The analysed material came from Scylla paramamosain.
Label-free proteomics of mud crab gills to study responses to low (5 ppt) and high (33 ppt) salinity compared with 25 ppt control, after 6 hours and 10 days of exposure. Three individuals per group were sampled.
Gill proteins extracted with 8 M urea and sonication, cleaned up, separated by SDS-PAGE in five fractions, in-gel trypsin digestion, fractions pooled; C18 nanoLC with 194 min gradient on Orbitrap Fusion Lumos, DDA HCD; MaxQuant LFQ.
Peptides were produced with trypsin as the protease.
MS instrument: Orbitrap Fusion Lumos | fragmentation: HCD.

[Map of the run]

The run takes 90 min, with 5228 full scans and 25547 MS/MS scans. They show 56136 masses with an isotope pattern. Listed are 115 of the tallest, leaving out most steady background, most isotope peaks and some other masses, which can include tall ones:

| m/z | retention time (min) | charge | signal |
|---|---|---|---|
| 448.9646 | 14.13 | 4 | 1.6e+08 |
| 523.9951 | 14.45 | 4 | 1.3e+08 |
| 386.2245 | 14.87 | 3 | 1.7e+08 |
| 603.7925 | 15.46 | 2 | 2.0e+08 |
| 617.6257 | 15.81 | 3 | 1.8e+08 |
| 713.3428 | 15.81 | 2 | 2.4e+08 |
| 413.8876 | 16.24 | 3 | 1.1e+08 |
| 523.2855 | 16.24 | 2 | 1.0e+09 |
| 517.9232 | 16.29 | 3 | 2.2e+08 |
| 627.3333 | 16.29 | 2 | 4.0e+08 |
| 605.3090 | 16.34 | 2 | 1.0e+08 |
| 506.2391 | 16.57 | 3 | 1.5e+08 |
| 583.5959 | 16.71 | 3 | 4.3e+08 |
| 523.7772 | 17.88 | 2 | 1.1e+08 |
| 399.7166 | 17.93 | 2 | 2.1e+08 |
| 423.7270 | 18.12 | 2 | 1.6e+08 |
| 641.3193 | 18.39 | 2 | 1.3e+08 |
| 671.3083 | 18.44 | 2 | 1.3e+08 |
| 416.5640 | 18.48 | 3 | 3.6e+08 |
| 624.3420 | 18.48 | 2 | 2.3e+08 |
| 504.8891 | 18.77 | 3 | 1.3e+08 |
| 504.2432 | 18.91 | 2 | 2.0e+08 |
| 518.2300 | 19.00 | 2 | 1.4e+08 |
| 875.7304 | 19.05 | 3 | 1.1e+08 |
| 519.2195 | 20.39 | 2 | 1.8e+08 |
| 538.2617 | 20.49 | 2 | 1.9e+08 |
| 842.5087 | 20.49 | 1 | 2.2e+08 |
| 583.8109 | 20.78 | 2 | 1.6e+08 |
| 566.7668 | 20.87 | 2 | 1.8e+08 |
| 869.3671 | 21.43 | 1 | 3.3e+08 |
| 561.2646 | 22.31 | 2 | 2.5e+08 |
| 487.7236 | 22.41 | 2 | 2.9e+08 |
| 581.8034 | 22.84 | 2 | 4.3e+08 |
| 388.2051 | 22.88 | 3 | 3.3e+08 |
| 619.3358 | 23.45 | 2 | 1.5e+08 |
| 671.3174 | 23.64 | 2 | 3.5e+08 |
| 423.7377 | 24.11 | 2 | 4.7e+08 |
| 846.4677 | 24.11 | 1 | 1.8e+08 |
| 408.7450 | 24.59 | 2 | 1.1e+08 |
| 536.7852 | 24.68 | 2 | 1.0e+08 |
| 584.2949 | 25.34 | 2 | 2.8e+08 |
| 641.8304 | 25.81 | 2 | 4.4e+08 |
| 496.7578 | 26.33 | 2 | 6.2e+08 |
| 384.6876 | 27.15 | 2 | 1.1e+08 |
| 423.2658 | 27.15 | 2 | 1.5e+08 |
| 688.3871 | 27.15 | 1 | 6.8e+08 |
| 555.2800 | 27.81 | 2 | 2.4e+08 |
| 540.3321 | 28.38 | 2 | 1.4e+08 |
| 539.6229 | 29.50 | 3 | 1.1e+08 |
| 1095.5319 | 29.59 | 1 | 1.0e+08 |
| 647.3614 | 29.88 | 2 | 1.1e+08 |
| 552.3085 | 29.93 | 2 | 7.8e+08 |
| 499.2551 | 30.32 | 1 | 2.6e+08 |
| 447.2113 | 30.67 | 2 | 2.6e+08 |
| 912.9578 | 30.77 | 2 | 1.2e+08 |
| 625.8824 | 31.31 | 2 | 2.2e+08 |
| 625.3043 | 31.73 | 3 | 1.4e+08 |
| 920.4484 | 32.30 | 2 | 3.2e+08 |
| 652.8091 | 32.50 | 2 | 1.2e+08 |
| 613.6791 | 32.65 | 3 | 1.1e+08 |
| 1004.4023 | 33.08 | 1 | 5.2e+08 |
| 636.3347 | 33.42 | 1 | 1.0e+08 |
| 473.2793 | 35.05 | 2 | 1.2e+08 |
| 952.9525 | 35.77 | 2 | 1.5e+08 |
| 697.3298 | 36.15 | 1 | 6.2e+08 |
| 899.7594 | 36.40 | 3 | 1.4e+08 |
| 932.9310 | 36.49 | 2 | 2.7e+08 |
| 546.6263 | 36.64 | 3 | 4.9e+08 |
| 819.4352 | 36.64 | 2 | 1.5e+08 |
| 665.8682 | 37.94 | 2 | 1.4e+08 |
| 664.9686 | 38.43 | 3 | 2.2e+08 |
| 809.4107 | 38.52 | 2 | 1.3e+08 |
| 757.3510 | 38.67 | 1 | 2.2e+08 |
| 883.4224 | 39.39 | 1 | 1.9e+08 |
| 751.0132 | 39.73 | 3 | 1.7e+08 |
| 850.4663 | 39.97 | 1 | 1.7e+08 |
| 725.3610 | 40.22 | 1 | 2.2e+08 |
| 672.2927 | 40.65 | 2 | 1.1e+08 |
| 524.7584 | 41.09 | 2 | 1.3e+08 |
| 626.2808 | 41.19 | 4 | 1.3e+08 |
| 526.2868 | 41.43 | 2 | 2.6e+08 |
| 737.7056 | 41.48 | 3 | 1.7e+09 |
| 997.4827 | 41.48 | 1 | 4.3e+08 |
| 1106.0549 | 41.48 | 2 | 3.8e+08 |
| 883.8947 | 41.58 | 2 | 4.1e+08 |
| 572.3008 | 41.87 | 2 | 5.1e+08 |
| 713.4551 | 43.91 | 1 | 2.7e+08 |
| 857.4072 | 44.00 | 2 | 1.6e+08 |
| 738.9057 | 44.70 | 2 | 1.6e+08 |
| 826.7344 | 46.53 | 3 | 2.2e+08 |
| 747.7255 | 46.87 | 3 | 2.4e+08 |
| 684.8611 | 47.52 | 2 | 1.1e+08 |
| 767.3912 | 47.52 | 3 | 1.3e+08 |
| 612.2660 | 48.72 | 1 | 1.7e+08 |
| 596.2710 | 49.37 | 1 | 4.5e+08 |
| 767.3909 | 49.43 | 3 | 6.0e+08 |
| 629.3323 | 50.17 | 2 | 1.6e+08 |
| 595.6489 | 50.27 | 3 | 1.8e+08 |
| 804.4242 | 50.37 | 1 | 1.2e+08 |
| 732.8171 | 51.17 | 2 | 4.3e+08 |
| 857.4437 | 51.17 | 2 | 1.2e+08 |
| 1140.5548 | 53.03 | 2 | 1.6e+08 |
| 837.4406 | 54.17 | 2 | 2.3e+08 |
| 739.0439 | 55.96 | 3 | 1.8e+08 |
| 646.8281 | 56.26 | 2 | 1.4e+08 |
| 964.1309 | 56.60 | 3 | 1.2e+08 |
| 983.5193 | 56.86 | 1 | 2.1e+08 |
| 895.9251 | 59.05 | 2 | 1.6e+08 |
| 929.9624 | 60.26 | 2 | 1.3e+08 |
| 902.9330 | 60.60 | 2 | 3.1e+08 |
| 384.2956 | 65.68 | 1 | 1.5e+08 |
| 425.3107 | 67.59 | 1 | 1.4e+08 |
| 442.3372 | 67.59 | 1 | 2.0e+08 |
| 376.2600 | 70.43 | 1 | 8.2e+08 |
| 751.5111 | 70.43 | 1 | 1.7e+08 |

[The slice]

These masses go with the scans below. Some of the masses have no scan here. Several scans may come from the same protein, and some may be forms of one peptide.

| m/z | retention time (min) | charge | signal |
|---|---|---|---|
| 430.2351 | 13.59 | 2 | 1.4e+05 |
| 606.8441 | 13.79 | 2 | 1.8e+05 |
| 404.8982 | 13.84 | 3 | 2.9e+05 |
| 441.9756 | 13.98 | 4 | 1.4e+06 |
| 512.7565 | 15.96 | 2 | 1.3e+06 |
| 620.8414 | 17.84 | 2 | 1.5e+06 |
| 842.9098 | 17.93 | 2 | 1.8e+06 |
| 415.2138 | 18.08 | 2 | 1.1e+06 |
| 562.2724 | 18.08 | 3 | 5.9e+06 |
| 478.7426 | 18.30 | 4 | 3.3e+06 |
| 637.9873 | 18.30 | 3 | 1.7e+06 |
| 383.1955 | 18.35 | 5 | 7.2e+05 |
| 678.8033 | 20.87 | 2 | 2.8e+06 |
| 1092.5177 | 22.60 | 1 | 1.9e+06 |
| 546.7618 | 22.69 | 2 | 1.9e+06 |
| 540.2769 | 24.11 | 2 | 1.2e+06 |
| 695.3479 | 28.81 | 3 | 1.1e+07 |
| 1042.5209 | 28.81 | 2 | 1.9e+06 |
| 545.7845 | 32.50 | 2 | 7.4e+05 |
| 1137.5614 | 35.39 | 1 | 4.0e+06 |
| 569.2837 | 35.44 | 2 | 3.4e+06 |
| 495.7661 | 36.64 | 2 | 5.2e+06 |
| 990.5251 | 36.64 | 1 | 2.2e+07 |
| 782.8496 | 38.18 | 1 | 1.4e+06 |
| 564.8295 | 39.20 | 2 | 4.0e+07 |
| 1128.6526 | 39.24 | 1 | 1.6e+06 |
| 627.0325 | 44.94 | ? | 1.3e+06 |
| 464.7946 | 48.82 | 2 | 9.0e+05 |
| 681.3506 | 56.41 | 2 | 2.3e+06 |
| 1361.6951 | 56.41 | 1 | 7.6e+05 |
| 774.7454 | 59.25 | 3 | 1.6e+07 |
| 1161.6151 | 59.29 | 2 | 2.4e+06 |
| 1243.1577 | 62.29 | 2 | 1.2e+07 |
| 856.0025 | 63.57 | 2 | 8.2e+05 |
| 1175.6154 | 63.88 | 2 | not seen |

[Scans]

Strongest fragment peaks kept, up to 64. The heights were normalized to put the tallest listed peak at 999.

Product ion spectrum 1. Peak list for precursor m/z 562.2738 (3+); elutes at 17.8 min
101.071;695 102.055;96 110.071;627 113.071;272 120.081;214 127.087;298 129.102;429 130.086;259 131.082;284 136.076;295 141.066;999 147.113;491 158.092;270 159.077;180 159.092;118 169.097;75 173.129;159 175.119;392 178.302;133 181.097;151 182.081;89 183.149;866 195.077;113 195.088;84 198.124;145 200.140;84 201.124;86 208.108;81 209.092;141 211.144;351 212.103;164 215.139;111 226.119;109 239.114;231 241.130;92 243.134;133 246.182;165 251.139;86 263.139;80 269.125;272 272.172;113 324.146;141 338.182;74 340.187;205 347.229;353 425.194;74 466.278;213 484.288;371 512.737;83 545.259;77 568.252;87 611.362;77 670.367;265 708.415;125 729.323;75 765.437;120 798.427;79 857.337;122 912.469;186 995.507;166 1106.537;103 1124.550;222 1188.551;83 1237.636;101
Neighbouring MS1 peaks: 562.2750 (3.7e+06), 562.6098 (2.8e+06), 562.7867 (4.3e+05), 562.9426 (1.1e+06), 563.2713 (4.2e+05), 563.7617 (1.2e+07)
Likeliest peptide: GTQPLEM(+15.99)NQWHTVK (prob. 0.99)
Protein: Basement membrane-specific heparan sulfate proteoglycan core protein (O3P69_003490, A0AAW0UMJ9)
Explained peaks:
  141.066 b2-H2O
  101.071 Imm-Q
  110.071 Imm-H
  147.113 y1
  129.102 y1-H2O
  484.288 y4
  347.229 y3
  131.082 a2
  269.125 b3-H2O
  670.367 y5
  130.086 y1-NH3
  1124.550 y9-CH4SO
  466.278 y4-H2O
  340.187 internal PLE
  912.469 y7
  159.077 b2
  995.507 y8-CH4SO
  246.182 y2
  159.092 Imm-W
  1237.636 y10-CH4SO
  102.055 Imm-E
  1188.551 y9
  798.427 y6
  729.323 internal PLEM(+15.99)NQ
  338.182 internal HTV
  425.194 internal WHT

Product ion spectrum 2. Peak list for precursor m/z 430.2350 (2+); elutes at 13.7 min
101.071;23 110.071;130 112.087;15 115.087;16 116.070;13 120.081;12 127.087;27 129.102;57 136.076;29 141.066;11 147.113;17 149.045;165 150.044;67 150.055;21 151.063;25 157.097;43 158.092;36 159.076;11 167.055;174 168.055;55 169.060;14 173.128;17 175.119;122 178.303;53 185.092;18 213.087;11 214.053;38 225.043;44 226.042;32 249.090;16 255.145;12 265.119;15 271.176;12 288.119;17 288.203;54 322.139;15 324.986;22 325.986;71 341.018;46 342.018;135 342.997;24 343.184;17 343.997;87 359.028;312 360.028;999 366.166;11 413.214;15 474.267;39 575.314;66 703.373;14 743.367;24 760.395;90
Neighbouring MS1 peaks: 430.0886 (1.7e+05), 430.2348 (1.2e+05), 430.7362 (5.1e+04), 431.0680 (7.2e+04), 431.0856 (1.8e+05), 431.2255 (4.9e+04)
Likeliest peptide: VGQTGELR (prob. 0.99)
Protein: Basement membrane-specific heparan sulfate proteoglycan core protein (O3P69_003490, A0AAW0UMJ9)
Explained peaks:
  175.119 y1
  760.395 y7
  575.314 y5
  129.102 a2
  288.203 y2
  157.097 b2
  474.267 y4
  158.092 y1-NH3
  743.367 y7-NH3
  101.071 Imm-Q
  343.184 y6-H2O²⁺
  112.087 Imm-R-NH3
  703.373 y6
  271.176 y2-NH3

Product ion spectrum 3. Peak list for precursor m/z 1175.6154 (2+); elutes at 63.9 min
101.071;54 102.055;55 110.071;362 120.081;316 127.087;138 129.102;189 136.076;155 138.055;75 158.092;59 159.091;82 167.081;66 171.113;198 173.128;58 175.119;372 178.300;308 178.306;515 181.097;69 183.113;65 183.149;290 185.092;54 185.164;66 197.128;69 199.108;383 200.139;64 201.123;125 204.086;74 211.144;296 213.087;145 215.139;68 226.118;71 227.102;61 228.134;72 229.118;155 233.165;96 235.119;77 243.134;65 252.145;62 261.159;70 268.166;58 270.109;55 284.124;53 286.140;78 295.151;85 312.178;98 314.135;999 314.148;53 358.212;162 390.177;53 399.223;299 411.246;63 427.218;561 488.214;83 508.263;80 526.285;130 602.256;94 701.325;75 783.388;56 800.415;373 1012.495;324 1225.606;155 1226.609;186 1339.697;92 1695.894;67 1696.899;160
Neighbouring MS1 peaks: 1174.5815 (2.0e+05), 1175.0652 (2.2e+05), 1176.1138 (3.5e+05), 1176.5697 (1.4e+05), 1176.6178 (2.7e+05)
Likeliest peptide: (+27.99)-GLDLVEPLFLGGVPDFQNVHR (prob. 0.90)
Protein: Basement membrane-specific heparan sulfate proteoglycan core protein (O3P69_003490, A0AAW0UMJ9)
Explained peaks:
  314.135 b3
  427.218 b4
  199.108 b2
  800.415 y6
  175.119 y1
  110.071 Imm-H
  1012.495 y8
  120.081 Imm-F
  399.223 a4
  211.144 internal PL
  183.149 internal PL-CO
  171.113 a2
  1226.609 y11+i
  358.212 internal PLF
  1225.606 y11
  229.118 internal LD
  213.087 internal PD
  526.285 b5
  201.123 internal LD-CO
  312.178 y2
  233.165 internal LF-CO
  602.256 internal PDFQN
  295.151 y2-NH3
  488.214 internal PDFQ
  508.263 y4-NH3
  286.140 a3
  701.325 internal PDFQNV
  228.134 internal LGG
  261.159 internal LF
  197.128 internal VP
  181.097 b2-H2O
  1695.894 y15
  411.246 y3
  227.102 internal EP
  158.092 y1-NH3
  783.388 y6-NH3
  102.055 Imm-E
  185.092 internal PD-CO
  101.071 Imm-Q
  390.177 internal FQN

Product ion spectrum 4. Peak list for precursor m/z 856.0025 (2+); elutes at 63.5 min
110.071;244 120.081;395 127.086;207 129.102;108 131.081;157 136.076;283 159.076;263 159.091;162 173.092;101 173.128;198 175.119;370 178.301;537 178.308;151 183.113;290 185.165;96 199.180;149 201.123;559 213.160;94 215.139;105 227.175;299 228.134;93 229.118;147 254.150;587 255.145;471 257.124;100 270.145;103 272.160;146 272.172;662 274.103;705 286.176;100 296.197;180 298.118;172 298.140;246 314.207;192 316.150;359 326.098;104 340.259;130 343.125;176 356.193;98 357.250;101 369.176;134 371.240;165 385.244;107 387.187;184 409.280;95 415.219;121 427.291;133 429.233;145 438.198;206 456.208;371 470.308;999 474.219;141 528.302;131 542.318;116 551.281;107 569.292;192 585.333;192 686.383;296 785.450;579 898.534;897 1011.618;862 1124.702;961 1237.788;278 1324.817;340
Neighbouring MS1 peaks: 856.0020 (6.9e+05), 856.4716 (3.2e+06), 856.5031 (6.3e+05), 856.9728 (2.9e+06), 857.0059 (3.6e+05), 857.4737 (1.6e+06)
Likeliest peptide: SADLSILLIVTDVVPR (prob. 0.99)
Protein: Basement membrane-specific heparan sulfate proteoglycan core protein (O3P69_003490, A0AAW0UMJ9)
Explained peaks:
  470.308 y4
  1124.702 y10
  898.534 y8
  1011.618 y9
  274.103 b3
  272.172 y2
  785.450 y7
  201.123 internal LS
  255.145 y2-NH3
  456.208 b5-H2O
  175.119 y1
  316.150 internal DLS
  1324.817 y12
  227.175 internal IL
  686.383 y6
  183.113 internal LS-H2O
  1237.788 y11
  159.076 b2
  298.140 internal DLS-H2O
  173.128 internal LS-CO
  569.292 b6-H2O
  314.207 internal LSI
  585.333 y5
  387.187 b4
  296.197 internal VVP
  371.240 y3
  131.081 a2
  199.180 internal IL-CO
  229.118 internal DL
  429.233 internal DLSI
  474.219 b5
  369.176 b4-H2O
  427.291 internal LSIL
  340.259 internal ILL
  415.219 internal VTDV
  185.165 internal IV-CO
  213.160 internal IV

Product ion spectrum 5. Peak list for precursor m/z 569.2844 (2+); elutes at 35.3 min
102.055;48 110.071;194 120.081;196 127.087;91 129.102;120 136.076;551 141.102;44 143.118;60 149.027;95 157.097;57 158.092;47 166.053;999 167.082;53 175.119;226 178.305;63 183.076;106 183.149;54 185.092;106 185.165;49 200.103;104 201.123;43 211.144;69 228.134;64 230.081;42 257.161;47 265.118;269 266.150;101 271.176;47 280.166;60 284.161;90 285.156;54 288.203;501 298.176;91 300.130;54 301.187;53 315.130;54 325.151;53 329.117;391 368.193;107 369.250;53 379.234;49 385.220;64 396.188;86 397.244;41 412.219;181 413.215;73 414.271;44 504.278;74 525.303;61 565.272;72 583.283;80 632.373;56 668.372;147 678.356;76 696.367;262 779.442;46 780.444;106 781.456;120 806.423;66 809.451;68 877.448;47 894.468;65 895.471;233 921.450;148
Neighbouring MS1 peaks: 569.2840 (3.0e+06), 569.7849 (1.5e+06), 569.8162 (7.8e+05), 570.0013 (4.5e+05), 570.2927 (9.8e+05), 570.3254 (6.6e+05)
Likeliest peptide: IPSVQGGGIYM(+15.99) (prob. 0.99)
Protein: Basement membrane-specific heparan sulfate proteoglycan core protein (O3P69_003490, A0AAW0UMJ9)
Explained peaks:
  166.053 y1
  136.076 Imm-Y
  329.117 y2
  265.118 y2-CH4SO
  696.367 b8
  412.219 internal PSVQ
  668.372 a8
  781.456 a9
  266.150 internal PSV-H2O
  298.176 b3
  284.161 internal PSV
  678.356 b8-H2O
  211.144 b2
  809.451 b9
  228.134 internal GGI
  525.303 b5
  280.166 b3-H2O
  285.156 internal VQG
  183.149 a2
  300.130 internal QGGG
  369.250 a4
  379.234 b4-H2O
  102.055 y1-CH4SO
  397.244 b4

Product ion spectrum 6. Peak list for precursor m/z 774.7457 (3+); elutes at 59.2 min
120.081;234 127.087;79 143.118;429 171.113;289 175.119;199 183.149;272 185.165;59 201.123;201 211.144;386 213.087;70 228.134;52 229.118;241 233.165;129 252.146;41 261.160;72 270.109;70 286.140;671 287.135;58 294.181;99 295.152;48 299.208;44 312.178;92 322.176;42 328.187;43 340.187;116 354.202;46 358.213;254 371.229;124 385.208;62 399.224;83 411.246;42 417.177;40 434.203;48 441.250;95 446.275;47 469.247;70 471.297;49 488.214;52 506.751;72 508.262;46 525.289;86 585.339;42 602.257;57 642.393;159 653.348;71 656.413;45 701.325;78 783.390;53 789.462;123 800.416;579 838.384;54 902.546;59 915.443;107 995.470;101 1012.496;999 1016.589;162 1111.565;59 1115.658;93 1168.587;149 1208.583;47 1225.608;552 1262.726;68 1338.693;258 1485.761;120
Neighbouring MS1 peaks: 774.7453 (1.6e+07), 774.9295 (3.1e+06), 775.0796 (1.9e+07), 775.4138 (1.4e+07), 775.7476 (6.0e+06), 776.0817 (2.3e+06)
Against scan 3, the neutral mass is about 28.00 Da lighter. The peaks in common include that scan's y1, y2, y3, y6, y8 and y11. Shifted by that mass: that scan's b2 to 171.113, b3 to 286.140, b4 to 399.224.
Likeliest peptide: GLDLVEPLFLGGVPDFQNVHR (prob. 0.99)
Protein: Basement membrane-specific heparan sulfate proteoglycan core protein (O3P69_003490, A0AAW0UMJ9)
Explained peaks:
  1012.496 y8
  286.140 b3
  800.416 y6
  1225.608 y11
  143.118 a2
  211.144 internal PL
  171.113 b2
  183.149 internal PL-CO
  1338.693 y12
  358.213 internal PLF
  229.118 internal LD
  120.081 Imm-F
  201.123 internal LD-CO
  175.119 y1
  1168.587 y10
  233.165 internal LF-CO
  371.229 a4
  1485.761 y13
  340.187 internal EPL
  915.443 y7
  995.470 y8-NH3
  312.178 y2
  525.289 y4
  399.224 b4
  701.325 internal PDFQNV
  261.160 internal LF
  506.751 y8²⁺
  653.348 y5
  213.087 internal PD
  1111.565 y9
  602.257 internal PDFQN
  783.390 y6-NH3
  488.214 internal PDFQ
  228.134 internal LGG
  471.297 internal PLFL
  295.152 y2-NH3
  1208.583 y11-NH3
  508.262 y4-NH3
  328.187 internal DLV
  322.176 internal EPL-H2O
  411.246 y3
  585.339 internal PLFLGG

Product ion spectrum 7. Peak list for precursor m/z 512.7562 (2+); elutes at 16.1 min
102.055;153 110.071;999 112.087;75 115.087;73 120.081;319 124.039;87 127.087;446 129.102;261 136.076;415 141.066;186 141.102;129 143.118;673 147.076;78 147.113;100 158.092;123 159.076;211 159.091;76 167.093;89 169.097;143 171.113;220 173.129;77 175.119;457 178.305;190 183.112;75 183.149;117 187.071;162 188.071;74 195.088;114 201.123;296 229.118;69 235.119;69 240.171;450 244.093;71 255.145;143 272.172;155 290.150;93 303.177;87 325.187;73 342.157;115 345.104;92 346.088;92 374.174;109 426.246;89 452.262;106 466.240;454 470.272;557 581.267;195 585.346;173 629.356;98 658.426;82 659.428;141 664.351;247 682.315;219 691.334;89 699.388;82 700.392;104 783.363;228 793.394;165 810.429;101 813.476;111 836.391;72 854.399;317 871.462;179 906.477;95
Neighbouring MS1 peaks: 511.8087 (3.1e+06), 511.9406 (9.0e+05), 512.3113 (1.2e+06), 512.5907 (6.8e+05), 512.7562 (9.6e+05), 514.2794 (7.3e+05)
Likeliest peptide: GIATTDAGRY (prob. 0.99)
Protein: Basement membrane-specific heparan sulfate proteoglycan core protein (O3P69_003490, A0AAW0UMJ9)
Explained peaks:
  143.118 a2
  466.240 y4
  136.076 Imm-Y
  854.399 y8
  783.363 y7
  171.113 b2
  682.315 y6
  581.267 y5
  112.087 Imm-R-NH3
  325.187 b4-H2O
  836.391 y8-H2O
  244.093 internal DAG

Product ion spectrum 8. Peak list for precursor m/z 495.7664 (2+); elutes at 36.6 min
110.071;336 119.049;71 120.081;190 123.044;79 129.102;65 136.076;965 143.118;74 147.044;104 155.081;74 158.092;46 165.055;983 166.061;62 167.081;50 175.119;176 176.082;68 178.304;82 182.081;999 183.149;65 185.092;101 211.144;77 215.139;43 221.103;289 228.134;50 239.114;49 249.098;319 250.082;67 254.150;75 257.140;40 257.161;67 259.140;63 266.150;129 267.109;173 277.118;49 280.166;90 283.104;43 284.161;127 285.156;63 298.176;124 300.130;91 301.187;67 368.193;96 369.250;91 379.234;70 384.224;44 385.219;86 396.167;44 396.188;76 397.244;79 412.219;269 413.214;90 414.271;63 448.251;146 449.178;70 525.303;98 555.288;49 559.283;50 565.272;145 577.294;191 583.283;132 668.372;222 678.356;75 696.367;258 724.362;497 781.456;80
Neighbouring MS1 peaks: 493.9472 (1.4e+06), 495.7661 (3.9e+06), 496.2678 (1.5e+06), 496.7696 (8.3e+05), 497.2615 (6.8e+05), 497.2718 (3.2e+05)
Compared with scan 5, this peptide measures about 147.04 Da lighter. Shared peaks include that scan's b2, b3, b4, b5 and b8. Shifted by that mass: scan 5's y2 to 182.081 (y1 here).
Likeliest peptide: IPSVQGGGIY (prob. 0.99)
Protein: Basement membrane-specific heparan sulfate proteoglycan core protein (O3P69_003490, A0AAW0UMJ9)
Explained peaks:
  182.081 y1
  136.076 Imm-Y
  412.219 internal PSVQ
  696.367 b8
  668.372 a8
  266.150 internal PSV-H2O
  284.161 internal PSV
  298.176 b3
  525.303 b5
  300.130 internal QGGG
  369.250 a4
  280.166 b3-H2O
  397.244 b4
  211.144 b2
  678.356 b8-H2O
  379.234 b4-H2O
  183.149 a2
  285.156 internal VQG
  228.134 internal GGI

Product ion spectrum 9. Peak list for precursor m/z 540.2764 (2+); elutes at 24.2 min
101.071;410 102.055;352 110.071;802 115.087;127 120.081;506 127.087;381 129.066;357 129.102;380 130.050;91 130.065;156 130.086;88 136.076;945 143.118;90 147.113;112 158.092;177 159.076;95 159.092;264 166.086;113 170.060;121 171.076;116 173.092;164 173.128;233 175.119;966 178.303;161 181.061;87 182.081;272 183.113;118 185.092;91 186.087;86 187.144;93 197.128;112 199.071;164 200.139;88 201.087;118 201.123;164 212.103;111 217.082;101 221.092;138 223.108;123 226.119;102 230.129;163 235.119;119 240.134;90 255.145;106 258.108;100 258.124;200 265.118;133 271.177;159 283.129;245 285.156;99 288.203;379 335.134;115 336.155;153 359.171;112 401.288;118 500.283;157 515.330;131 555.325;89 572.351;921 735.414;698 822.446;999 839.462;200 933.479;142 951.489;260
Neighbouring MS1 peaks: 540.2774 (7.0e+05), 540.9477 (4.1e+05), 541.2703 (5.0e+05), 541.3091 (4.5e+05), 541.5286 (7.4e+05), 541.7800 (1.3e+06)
Likeliest peptide: GAESYGNILR (prob. 0.99)
Protein: Basement membrane-specific heparan sulfate proteoglycan core protein (O3P69_003490, A0AAW0UMJ9)
Explained peaks:
  822.446 y7
  175.119 y1
  136.076 Imm-Y
  572.351 y5
  735.414 y6
  101.071 a2
  288.203 y2
  129.066 b2
  102.055 Imm-E
  951.489 y8
  158.092 y1-NH3
  173.092 internal AE-CO
  199.071 internal ES-H2O
  271.177 y2-NH3
  933.479 y8-H2O
  221.092 internal YG
  515.330 y4
  401.288 y3
  201.087 internal AE
  335.134 internal YGN
  217.082 internal ES
  258.108 b3
  285.156 internal GNI
  555.325 y5-NH3

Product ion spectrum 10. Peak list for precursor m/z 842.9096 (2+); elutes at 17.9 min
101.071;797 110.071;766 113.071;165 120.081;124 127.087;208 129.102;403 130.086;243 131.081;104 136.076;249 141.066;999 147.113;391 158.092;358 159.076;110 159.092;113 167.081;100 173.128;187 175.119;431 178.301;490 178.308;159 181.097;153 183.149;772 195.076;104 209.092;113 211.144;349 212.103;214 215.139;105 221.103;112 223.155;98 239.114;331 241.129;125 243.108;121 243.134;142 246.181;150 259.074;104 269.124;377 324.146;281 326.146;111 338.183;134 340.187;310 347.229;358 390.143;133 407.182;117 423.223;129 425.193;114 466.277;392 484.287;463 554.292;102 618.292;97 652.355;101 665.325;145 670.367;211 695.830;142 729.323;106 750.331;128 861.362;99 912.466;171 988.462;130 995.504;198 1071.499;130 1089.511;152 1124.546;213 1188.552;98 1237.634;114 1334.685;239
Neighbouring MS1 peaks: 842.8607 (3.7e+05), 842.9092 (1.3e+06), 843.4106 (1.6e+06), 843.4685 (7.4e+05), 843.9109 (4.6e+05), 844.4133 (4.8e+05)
The same neutral mass as scan 1, in a different charge state and at about the same time. The peaks in common include scan 1's b2, y1, y2, y3, y4, y5, y7 and y9.
Likeliest peptide: GTQPLEM(+15.99)NQWHTVK (prob. 0.99)
Protein: Basement membrane-specific heparan sulfate proteoglycan core protein (O3P69_003490, A0AAW0UMJ9)
Explained peaks:
  141.066 b2-H2O
  101.071 Imm-Q
  110.071 Imm-H
  484.287 y4
  129.102 y1-H2O
  466.277 y4-H2O
  147.113 y1
  269.124 b3-H2O
  347.229 y3
  340.187 internal PLE
  130.086 y1-NH3
  1334.685 y11-CH4SO
  1124.546 y9-CH4SO
  670.367 y5
  995.504 y8-CH4SO
  912.466 y7
  246.181 y2
  338.183 internal HTV
  390.143 internal M(+15.99)NQ
  407.182 internal WHT-H2O
  425.193 internal WHT
  1237.634 y10-CH4SO
  159.092 Imm-W
  159.076 b2
  729.323 internal PLEM(+15.99)NQ
  131.081 a2
  652.355 y5-H2O
  1188.552 y9

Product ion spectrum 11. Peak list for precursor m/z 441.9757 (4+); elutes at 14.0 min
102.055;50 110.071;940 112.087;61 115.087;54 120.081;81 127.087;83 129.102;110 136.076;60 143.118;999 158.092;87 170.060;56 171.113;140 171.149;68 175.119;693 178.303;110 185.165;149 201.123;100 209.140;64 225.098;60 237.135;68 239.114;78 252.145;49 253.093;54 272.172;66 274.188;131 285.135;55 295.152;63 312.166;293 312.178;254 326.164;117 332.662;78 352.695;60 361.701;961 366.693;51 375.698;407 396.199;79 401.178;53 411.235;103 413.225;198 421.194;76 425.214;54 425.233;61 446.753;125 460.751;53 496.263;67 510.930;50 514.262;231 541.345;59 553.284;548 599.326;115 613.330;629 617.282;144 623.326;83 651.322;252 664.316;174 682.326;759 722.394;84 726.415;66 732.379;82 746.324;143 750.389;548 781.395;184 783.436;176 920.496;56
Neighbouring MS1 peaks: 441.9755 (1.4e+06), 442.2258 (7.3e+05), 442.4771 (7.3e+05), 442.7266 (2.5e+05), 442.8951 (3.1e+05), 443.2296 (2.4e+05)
Likeliest peptide: GLVIREDHVEGM(+15.99)THR (prob. 0.99)
Protein: Basement membrane-specific heparan sulfate proteoglycan core protein (O3P69_003490, A0AAW0UMJ9)
Explained peaks:
  143.118 a2
  110.071 Imm-H
  682.326 y6-CH4SO
  175.119 y1
  553.284 y5-CH4SO
  312.178 y2
  514.262 internal IRED
  413.225 y3
  781.395 y7-CH4SO
  783.436 b7
  617.282 y5
  746.324 y6
  171.113 b2
  158.092 y1-NH3
  396.199 y3-NH3
  496.263 y4-CH4SO
  295.152 y2-NH3
  112.087 Imm-R-NH3
  920.496 b8
  460.751 b8²⁺
  401.178 internal RED
  102.055 Imm-E

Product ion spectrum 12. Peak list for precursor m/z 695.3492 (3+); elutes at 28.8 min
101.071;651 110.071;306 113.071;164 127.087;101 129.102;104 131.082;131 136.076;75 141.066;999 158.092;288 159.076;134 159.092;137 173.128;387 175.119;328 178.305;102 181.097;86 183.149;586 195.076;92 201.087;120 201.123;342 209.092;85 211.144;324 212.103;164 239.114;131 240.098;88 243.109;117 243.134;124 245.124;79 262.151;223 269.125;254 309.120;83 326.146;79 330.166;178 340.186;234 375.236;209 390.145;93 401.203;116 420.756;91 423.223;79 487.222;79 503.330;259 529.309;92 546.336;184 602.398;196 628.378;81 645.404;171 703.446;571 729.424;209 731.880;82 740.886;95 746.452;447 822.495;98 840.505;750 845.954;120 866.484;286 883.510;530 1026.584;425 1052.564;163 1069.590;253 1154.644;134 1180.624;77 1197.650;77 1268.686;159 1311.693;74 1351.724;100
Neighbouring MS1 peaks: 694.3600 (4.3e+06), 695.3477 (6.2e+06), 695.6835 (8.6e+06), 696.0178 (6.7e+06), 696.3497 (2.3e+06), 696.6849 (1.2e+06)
Relative to scan 10, the neutral mass is about 399.22 Da heavier. The peaks in common include scan 10's b2. Shifted by that mass: scan 10's y1 to 546.336 (y4 here), y2 to 645.404 (y5 here), y3 to 746.452 (y6 here), y4 to 883.510 (y7 here), y5 to 1069.590 (y8 here).
Likeliest peptide: GTQPLEM(+15.99)NQWHTVK(+43.01)LSR (prob. 0.80); else GTQP(+15.99)LEMNQWHTVK(+43.01)LSR (prob. 0.10)
Protein: Basement membrane-specific heparan sulfate proteoglycan core protein (O3P69_003490, A0AAW0UMJ9)
Explained peaks for the leading candidate:
  141.066 b2-H2O
  101.071 Imm-Q
  183.149 internal PL-CO
  883.510 y7
  746.452 y6
  173.128 internal TV-CO
  201.123 internal TV
  175.119 y1
  211.144 internal PL
  110.071 Imm-H
  158.092 y1-NH3
  866.484 y7-NH3
  269.125 b3-H2O
  1069.590 y8
  340.186 internal PLE
  262.151 y2
  729.424 y6-NH3
  375.236 y3
  546.336 y4
  645.404 y5
  1052.564 y8-NH3
  159.092 Imm-W
  159.076 b2
  239.114 internal HT
  131.082 a2
  243.134 internal LE
  243.109 internal NQ
  390.145 internal M(+15.99)NQ
  529.309 y4-NH3
  628.378 y5-NH3
  245.124 y2-NH3
  487.222 internal PLEM(+15.99)
  1180.624 y9-NH3
  1197.650 y9
  1311.693 y10

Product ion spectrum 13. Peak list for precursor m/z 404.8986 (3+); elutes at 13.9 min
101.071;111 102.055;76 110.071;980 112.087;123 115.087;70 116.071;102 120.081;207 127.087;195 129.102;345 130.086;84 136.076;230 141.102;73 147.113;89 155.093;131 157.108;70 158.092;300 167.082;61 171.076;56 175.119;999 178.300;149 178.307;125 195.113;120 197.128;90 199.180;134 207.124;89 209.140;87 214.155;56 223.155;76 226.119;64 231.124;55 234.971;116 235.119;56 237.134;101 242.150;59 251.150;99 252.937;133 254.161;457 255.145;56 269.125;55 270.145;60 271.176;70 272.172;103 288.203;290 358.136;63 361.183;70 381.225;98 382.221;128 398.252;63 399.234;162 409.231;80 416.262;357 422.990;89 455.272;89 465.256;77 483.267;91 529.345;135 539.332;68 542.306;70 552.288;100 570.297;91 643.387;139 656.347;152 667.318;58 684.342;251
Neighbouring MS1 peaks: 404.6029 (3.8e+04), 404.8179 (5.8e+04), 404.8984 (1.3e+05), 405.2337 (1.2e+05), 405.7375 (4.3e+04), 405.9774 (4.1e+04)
Likeliest peptide: RPQTSNIQIR (prob. 0.99)
Protein: Basement membrane-specific heparan sulfate proteoglycan core protein (O3P69_003490, A0AAW0UMJ9)
Explained peaks:
  175.119 y1
  254.161 b2
  416.262 y3
  158.092 y1-NH3
  288.203 y2
  684.342 b6
  399.234 y3-NH3
  656.347 a6
  643.387 y5
  529.345 y4
  382.221 b3
  112.087 Imm-R-NH3
  101.071 Imm-Q
  237.134 b2-NH3
  552.288 b5-H2O
  570.297 b5
  483.267 b4
  455.272 a4
  465.256 b4-H2O
  542.306 a5
  271.176 y2-NH3
  157.108 y1-H2O
  226.119 internal PQ
  398.252 y3-H2O
  242.150 internal IQ
  667.318 b6-NH3
  214.155 internal IQ-CO

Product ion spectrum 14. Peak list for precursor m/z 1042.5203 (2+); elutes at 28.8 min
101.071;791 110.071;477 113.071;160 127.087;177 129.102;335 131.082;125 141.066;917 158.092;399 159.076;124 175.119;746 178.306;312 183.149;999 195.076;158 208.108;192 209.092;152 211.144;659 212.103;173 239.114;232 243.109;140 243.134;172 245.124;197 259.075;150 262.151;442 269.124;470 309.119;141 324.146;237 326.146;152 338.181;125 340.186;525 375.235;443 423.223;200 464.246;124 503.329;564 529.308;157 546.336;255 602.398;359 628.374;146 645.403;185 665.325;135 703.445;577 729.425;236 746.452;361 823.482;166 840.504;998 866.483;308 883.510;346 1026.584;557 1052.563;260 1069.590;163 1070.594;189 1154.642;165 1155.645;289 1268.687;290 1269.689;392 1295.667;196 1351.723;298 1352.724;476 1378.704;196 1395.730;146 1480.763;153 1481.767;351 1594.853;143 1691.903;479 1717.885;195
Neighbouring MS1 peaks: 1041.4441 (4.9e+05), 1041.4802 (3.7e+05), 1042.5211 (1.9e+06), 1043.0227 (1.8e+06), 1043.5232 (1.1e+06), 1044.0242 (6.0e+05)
Likeliest peptide: unassigned

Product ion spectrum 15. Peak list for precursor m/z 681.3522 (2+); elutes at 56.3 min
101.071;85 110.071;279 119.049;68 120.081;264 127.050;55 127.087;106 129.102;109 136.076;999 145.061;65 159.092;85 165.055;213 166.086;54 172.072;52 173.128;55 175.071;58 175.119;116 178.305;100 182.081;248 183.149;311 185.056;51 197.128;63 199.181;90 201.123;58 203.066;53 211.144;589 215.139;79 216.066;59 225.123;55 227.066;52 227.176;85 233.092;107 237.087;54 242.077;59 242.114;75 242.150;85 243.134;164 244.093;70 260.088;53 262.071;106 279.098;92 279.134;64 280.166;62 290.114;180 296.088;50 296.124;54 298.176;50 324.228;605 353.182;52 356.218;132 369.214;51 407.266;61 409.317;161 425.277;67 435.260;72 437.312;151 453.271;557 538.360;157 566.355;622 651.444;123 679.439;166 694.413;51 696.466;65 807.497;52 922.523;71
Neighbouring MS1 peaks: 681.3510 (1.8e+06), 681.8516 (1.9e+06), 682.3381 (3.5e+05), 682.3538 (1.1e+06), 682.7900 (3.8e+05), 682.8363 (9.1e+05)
Likeliest peptide: LPLIEIQDSGNY (prob. 0.99)
Protein: Basement membrane-specific heparan sulfate proteoglycan core protein (O3P69_003490, A0AAW0UMJ9)
Explained peaks:
  136.076 Imm-Y
  566.355 b5
  324.228 b3
  211.144 b2
  453.271 internal PLIE
  183.149 a2
  182.081 y1
  679.439 b6
  243.134 internal IE
  409.317 a4
  538.360 a5
  437.312 b4
  356.218 internal LIE
  651.444 a6
  279.098 y2-NH3
  199.181 internal LI-CO
  242.150 internal IQ
  227.176 internal LI
  101.071 Imm-Q
  215.139 internal IE-CO
  922.523 b8
  244.093 internal QD
  145.061 internal SG
  242.077 internal DSG-H2O
  175.071 internal DS-CO
  127.050 internal SG-H2O
  225.123 internal IE-H2O
  296.124 y2
  260.088 internal DSG
  203.066 internal DS
  807.497 b7
  172.072 internal GN
  185.056 internal DS-H2O
  694.413 internal PLIEIQ

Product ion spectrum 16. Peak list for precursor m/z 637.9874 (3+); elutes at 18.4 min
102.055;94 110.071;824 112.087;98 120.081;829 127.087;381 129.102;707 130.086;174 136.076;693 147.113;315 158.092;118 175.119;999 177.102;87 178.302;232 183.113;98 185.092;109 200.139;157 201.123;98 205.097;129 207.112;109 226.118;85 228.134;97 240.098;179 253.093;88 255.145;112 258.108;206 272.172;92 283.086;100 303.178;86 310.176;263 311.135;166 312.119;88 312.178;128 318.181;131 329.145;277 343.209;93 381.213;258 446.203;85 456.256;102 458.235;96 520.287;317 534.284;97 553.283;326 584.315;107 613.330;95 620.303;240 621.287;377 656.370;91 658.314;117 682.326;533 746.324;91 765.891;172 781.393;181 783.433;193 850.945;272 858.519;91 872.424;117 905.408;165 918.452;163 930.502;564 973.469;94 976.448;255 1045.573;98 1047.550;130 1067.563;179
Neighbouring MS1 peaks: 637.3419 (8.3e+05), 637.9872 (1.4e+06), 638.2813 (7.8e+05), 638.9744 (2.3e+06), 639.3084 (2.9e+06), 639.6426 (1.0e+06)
Against scan 11, the neutral mass is about 147.07 Da heavier. Shared peaks include scan 11's y1, y2 and y6. Moved by the same mass, divided by the ion's charge: that scan's b2 to 318.181 (b3 here), b7 to 930.502 (b8 here), b8 to 1067.563 (b9 here), b8²⁺ to 534.284 (b9²⁺ here).
Likeliest peptide: FGLVIREDHVEGM(+15.99)THR (prob. 0.95)
Protein: Basement membrane-specific heparan sulfate proteoglycan core protein (O3P69_003490, A0AAW0UMJ9)
Explained peaks:
  175.119 y1
  120.081 Imm-F
  110.071 Imm-H
  930.502 b8
  682.326 y6-CH4SO
  553.283 y5-CH4SO
  781.393 y7-CH4SO
  1067.563 b9
  918.452 y8-CH4SO
  318.181 b3
  205.097 b2
  312.178 y2
  158.092 y1-NH3
  112.087 Imm-R-NH3
  534.284 b9²⁺
  102.055 Imm-E
  746.324 y6
  177.102 a2

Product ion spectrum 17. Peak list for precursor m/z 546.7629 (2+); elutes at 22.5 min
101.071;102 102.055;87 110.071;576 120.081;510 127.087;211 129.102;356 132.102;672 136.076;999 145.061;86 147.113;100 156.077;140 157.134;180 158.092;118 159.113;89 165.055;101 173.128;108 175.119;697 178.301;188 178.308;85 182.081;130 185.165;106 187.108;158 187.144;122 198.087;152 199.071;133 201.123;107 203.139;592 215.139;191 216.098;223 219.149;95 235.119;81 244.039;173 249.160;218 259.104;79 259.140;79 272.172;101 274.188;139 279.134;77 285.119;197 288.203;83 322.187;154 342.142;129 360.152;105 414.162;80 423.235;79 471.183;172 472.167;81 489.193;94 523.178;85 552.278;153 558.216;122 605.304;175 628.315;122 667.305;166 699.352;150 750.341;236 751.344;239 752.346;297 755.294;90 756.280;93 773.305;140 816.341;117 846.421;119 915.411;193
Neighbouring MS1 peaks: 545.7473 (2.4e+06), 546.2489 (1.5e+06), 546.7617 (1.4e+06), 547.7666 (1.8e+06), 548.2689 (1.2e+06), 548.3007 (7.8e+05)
Likeliest peptide: SGNTESQSVAL (prob. 0.99)
Protein: Basement membrane-specific heparan sulfate proteoglycan core protein (O3P69_003490, A0AAW0UMJ9)
Explained peaks:
  132.102 y1
  203.139 y2
  471.183 b5-H2O
  773.305 b8-H2O
  342.142 b4-H2O
  558.216 b6-H2O
  360.152 b4
  101.071 Imm-Q
  489.193 b5
  102.055 Imm-E
  145.061 b2
  472.167 b5-NH3
  259.104 b3

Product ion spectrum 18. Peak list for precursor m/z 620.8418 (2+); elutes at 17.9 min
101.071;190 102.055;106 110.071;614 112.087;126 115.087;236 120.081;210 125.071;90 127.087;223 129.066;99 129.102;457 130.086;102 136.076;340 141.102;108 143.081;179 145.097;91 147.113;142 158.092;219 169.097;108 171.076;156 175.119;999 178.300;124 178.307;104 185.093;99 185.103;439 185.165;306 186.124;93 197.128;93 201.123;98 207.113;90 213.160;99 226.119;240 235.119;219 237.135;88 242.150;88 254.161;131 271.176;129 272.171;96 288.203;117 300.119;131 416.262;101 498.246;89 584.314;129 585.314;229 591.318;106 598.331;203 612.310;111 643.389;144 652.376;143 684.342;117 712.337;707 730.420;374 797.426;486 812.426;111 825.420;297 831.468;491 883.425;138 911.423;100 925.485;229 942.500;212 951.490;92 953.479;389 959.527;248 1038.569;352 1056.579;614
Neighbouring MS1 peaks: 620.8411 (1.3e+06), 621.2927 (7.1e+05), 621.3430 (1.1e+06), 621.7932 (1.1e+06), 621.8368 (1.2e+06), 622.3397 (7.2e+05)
Relative to scan 13, this peptide measures about 28.00 Da heavier. Recurring here: that scan's y1, y2, y3 and y5. Shifted by that mass: scan 13's b6 to 712.337.
Likeliest peptide: (+27.99)-RPQTSNIQIR (prob. 0.90)
Protein: Basement membrane-specific heparan sulfate proteoglycan core protein (O3P69_003490, A0AAW0UMJ9)
Explained peaks:
  175.119 y1
  712.337 b6
  1056.579 y9
  831.468 y7
  797.426 a7
  185.103 b1
  953.479 b8
  730.420 y6
  1038.569 y9-H2O
  825.420 b7
  959.527 y8
  226.119 internal PQ
  925.485 a8
  158.092 y1-NH3
  942.500 y8-NH3
  101.071 Imm-Q
  643.389 y5
  254.161 a2
  271.176 y2-NH3
  112.087 Imm-R-NH3
  684.342 a6
  288.203 y2
  416.262 y3
  242.150 internal IQ

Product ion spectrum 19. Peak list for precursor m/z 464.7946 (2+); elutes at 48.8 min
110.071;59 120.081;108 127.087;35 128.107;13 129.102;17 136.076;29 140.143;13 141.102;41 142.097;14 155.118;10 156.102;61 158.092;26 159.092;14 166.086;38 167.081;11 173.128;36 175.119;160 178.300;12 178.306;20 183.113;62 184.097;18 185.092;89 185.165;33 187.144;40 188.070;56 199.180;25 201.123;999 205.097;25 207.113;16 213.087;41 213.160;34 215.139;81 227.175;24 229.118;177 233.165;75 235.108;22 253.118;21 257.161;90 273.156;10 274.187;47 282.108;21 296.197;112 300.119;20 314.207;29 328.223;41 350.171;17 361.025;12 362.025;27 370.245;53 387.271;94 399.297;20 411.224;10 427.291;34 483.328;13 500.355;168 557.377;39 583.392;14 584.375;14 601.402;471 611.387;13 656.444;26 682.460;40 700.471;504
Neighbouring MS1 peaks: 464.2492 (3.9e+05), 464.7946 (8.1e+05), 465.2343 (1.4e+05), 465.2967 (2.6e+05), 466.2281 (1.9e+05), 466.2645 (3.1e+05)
Likeliest peptide: DIVTLIVR (prob. 0.99)
Protein: Basement membrane-specific heparan sulfate proteoglycan core protein (O3P69_003490, A0AAW0UMJ9)
Explained peaks:
  201.123 a2
  700.471 y6
  601.402 y5
  229.118 b2
  500.355 y4
  175.119 y1
  296.197 internal IVT-H2O
  387.271 y3
  257.161 y2-NH3
  215.139 internal TL
  370.245 y3-NH3
  274.187 y2
  328.223 internal TLI
  682.460 y6-H2O
  187.144 internal TL-CO
  427.291 internal IVTL
  213.160 internal IV
  185.165 internal IV-CO
  314.207 internal IVT
  158.092 y1-NH3
  199.180 internal LI-CO
  227.175 internal LI
  584.375 y5-NH3
  583.392 y5-H2O
  483.328 y4-NH3
  411.224 b4-H2O

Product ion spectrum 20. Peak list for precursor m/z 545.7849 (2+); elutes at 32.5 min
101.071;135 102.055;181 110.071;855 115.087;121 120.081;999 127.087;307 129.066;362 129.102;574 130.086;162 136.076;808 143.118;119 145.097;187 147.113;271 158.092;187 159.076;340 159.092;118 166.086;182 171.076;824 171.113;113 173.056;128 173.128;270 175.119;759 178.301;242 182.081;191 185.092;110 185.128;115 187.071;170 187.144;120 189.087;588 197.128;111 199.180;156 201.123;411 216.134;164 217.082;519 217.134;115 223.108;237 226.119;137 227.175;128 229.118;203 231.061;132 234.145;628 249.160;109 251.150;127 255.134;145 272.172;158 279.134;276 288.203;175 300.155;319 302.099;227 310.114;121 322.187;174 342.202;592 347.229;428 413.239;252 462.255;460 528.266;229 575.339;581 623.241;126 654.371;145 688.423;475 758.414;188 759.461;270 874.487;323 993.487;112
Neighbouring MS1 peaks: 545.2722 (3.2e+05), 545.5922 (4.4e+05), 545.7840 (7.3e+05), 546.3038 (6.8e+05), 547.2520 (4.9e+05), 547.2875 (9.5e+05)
Likeliest peptide: TDN(+0.98)AILDISK (prob. 0.99)
Protein: Basement membrane-specific heparan sulfate proteoglycan core protein (O3P69_003490, A0AAW0UMJ9)
Explained peaks:
  234.145 y2
  342.202 internal ILD
  189.087 a2
  575.339 y5
  129.102 y1-H2O
  217.082 b2
  688.423 y6
  462.255 y4
  347.229 y3
  874.487 y8
  300.155 internal N(+0.98)AI
  147.113 y1
  759.461 y7
  413.239 internal N(+0.98)AIL
  302.099 internal DN(+0.98)A
  216.134 y2-H2O
  130.086 y1-NH3

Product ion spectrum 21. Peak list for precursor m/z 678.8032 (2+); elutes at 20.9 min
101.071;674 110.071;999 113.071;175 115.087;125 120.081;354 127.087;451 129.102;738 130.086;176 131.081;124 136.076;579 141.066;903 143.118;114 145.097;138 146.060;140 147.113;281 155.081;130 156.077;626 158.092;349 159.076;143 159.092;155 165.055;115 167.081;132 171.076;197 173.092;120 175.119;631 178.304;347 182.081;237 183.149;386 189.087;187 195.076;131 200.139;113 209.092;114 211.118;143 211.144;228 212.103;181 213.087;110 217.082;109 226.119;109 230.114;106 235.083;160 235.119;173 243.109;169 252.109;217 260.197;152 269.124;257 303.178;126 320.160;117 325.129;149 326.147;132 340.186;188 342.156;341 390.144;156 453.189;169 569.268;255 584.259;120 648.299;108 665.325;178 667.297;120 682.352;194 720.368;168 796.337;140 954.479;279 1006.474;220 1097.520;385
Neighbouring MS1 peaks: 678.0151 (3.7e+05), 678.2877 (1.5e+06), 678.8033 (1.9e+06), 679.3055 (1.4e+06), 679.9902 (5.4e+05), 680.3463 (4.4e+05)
Relative to scan 1, this peptide measures about 328.21 Da lighter. The peaks in common include that scan's b2. Moved by the same mass: that scan's y4 to 156.077 (y1 here), y5 to 342.156 (y2 here), y7 to 584.259 (y4 here).
Likeliest peptide: GTQPLEM(+15.99)NQWH (prob. 0.60)
Protein: Basement membrane-specific heparan sulfate proteoglycan core protein (O3P69_003490, A0AAW0UMJ9), if the peptide is right
Explained peaks:
  110.071 Imm-H
  141.066 b2-H2O
  101.071 Imm-Q
  156.077 y1
  342.156 y2
  269.124 b3-H2O
  1006.474 y8-CH4SO
  340.186 internal PLE
  453.189 y3-NH3
  390.144 internal M(+15.99)NQ
  159.092 Imm-W
  159.076 b2
  796.337 y6-CH4SO
  131.081 a2
  584.259 y4
  667.297 y5-CH4SO

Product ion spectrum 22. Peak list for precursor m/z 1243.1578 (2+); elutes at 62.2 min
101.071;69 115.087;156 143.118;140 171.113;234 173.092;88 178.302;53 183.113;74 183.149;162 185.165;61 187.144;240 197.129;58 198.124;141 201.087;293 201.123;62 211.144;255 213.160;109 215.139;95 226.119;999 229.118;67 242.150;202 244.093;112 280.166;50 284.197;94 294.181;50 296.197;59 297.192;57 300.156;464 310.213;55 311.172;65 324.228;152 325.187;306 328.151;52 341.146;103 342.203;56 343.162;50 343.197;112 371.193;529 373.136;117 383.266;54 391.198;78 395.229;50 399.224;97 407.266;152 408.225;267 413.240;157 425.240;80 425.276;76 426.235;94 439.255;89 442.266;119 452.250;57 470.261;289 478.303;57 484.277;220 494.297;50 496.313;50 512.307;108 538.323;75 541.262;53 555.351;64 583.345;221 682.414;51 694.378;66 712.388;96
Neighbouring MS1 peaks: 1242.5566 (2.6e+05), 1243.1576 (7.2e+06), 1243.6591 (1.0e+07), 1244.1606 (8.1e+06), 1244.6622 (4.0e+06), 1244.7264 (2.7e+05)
Likeliest peptide: AVAEVLVNEEPLLTATDPQVTLY (prob. 0.50)
Protein: Basement membrane-specific heparan sulfate proteoglycan core protein (O3P69_003490, A0AAW0UMJ9), if the peptide is right
Explained peaks:
  371.193 b4
  470.261 b5
  171.113 b2
  583.345 b6
  242.150 b3
  143.118 a2
  442.266 a5
  343.197 a4
  101.071 Imm-Q
  555.351 a6
  452.250 b5-H2O
  682.414 b7

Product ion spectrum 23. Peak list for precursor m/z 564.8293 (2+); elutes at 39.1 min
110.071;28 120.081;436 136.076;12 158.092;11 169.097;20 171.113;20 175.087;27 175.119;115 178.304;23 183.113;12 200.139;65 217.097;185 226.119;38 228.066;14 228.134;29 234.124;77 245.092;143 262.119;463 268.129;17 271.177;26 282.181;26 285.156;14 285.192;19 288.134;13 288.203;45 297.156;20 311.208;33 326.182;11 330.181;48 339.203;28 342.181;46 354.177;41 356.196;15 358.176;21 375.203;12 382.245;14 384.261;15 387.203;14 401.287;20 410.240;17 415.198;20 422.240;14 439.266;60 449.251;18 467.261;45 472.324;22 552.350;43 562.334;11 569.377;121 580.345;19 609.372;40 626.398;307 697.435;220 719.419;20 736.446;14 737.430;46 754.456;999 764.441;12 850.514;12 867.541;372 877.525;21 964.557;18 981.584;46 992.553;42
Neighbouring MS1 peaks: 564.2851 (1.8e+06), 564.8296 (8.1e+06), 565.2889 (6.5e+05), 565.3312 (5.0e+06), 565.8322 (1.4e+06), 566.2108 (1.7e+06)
Likeliest peptide: FNIGAGPAIIR (prob. 0.99)
Protein: Basement membrane-specific heparan sulfate proteoglycan core protein (O3P69_003490, A0AAW0UMJ9)
Explained peaks:
  754.456 y8
  262.119 b2
  120.081 Imm-F
  867.541 y9
  626.398 y6
  697.435 y7
  245.092 b2-NH3
  569.377 y5
  175.119 y1
  234.124 a2
  200.139 internal NI-CO
  981.584 y10
  737.430 y8-NH3
  288.203 y2
  552.350 y5-NH3
  609.372 y6-NH3
  226.119 internal AGP
  228.134 internal NI
  339.203 internal GPAI
  271.177 y2-NH3
  282.181 internal PAI
  472.324 y4
  358.176 b3-NH3
  297.156 internal AGPA
  415.198 b4-NH3
  401.287 y3
  171.113 internal IG
  169.097 internal PA
  285.192 y5²⁺
  964.557 y10-NH3
  384.261 y3-NH3
  285.156 internal NIG
  850.514 y9-NH3
  375.203 b3
  158.092 y1-NH3

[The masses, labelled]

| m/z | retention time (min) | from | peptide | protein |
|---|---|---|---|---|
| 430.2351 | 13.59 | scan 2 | VGQTGELR | Basement membrane-specific heparan sulfate proteoglycan core protein (A0AAW0UMJ9) |
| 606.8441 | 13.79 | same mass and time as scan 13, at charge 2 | RPQTSNIQIR | Basement membrane-specific heparan sulfate proteoglycan core protein (A0AAW0UMJ9) |
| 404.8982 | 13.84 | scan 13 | RPQTSNIQIR | Basement membrane-specific heparan sulfate proteoglycan core protein (A0AAW0UMJ9) |
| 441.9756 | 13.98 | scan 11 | GLVIREDHVEGM(+15.99)THR | Basement membrane-specific heparan sulfate proteoglycan core protein (A0AAW0UMJ9) |
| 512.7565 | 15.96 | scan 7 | GIATTDAGRY | Basement membrane-specific heparan sulfate proteoglycan core protein (A0AAW0UMJ9) |
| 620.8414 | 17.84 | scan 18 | (+27.99)-RPQTSNIQIR | Basement membrane-specific heparan sulfate proteoglycan core protein (A0AAW0UMJ9) |
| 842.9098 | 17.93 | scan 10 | GTQPLEM(+15.99)NQWHTVK | Basement membrane-specific heparan sulfate proteoglycan core protein (A0AAW0UMJ9) |
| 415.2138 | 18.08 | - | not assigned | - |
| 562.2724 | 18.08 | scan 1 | GTQPLEM(+15.99)NQWHTVK | Basement membrane-specific heparan sulfate proteoglycan core protein (A0AAW0UMJ9) |
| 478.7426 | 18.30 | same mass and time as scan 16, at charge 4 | FGLVIREDHVEGM(+15.99)THR | Basement membrane-specific heparan sulfate proteoglycan core protein (A0AAW0UMJ9) |
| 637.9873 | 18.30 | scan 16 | FGLVIREDHVEGM(+15.99)THR | Basement membrane-specific heparan sulfate proteoglycan core protein (A0AAW0UMJ9) |
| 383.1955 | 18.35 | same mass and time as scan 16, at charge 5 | FGLVIREDHVEGM(+15.99)THR | Basement membrane-specific heparan sulfate proteoglycan core protein (A0AAW0UMJ9) |
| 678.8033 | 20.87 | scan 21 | GTQPLEM(+15.99)NQWH (uncertain) | Basement membrane-specific heparan sulfate proteoglycan core protein (A0AAW0UMJ9), if the peptide is right |
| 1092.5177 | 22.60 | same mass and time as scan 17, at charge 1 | SGNTESQSVAL | Basement membrane-specific heparan sulfate proteoglycan core protein (A0AAW0UMJ9) |
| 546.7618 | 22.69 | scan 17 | SGNTESQSVAL | Basement membrane-specific heparan sulfate proteoglycan core protein (A0AAW0UMJ9) |
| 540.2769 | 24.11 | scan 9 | GAESYGNILR | Basement membrane-specific heparan sulfate proteoglycan core protein (A0AAW0UMJ9) |
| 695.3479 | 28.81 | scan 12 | GTQPLEM(+15.99)NQWHTVK(+43.01)LSR (site uncertain) | Basement membrane-specific heparan sulfate proteoglycan core protein (A0AAW0UMJ9) |
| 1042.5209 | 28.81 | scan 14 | not assigned | - |
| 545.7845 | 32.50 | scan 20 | TDN(+0.98)AILDISK | Basement membrane-specific heparan sulfate proteoglycan core protein (A0AAW0UMJ9) |
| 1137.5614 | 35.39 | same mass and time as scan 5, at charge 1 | IPSVQGGGIYM(+15.99) | Basement membrane-specific heparan sulfate proteoglycan core protein (A0AAW0UMJ9) |
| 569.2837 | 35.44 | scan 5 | IPSVQGGGIYM(+15.99) | Basement membrane-specific heparan sulfate proteoglycan core protein (A0AAW0UMJ9) |
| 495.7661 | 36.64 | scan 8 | IPSVQGGGIY | Basement membrane-specific heparan sulfate proteoglycan core protein (A0AAW0UMJ9) |
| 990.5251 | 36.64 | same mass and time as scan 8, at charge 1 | IPSVQGGGIY | Basement membrane-specific heparan sulfate proteoglycan core protein (A0AAW0UMJ9) |
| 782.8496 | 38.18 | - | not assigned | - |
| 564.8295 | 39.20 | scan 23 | FNIGAGPAIIR | Basement membrane-specific heparan sulfate proteoglycan core protein (A0AAW0UMJ9) |
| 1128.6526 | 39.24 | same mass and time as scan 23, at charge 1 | FNIGAGPAIIR | Basement membrane-specific heparan sulfate proteoglycan core protein (A0AAW0UMJ9) |
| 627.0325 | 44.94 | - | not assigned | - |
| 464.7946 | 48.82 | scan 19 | DIVTLIVR | Basement membrane-specific heparan sulfate proteoglycan core protein (A0AAW0UMJ9) |
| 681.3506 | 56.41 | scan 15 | LPLIEIQDSGNY | Basement membrane-specific heparan sulfate proteoglycan core protein (A0AAW0UMJ9) |
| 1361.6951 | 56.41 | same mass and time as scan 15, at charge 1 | LPLIEIQDSGNY | Basement membrane-specific heparan sulfate proteoglycan core protein (A0AAW0UMJ9) |
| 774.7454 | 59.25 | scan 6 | GLDLVEPLFLGGVPDFQNVHR | Basement membrane-specific heparan sulfate proteoglycan core protein (A0AAW0UMJ9) |
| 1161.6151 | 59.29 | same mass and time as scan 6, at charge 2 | GLDLVEPLFLGGVPDFQNVHR | Basement membrane-specific heparan sulfate proteoglycan core protein (A0AAW0UMJ9) |
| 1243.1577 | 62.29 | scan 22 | AVAEVLVNEEPLLTATDPQVTLY (uncertain) | Basement membrane-specific heparan sulfate proteoglycan core protein (A0AAW0UMJ9), if the peptide is right |
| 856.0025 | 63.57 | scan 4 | SADLSILLIVTDVVPR | Basement membrane-specific heparan sulfate proteoglycan core protein (A0AAW0UMJ9) |
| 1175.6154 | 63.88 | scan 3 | (+27.99)-GLDLVEPLFLGGVPDFQNVHR | Basement membrane-specific heparan sulfate proteoglycan core protein (A0AAW0UMJ9) |

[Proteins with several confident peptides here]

- Scans 1, 2, 3, 4, 5, 6, 7, 8, 9, 10, 11, 12, 13, 15, 16, 17, 18, 19, 20 and 23: 17 peptides of Basement membrane-specific heparan sulfate proteoglycan core protein (O3P69_003490, A0AAW0UMJ9). These scans cover residues 1735-1744, 1780-1787, 1820-1831, 1845-1862, 1900-1920, 1934-1949, 1952-1962, 1995-2004, 2023-2038, 2090-2117 and 2142-2162 of its 2735 residues. Scans 21 and 22 may belong here too.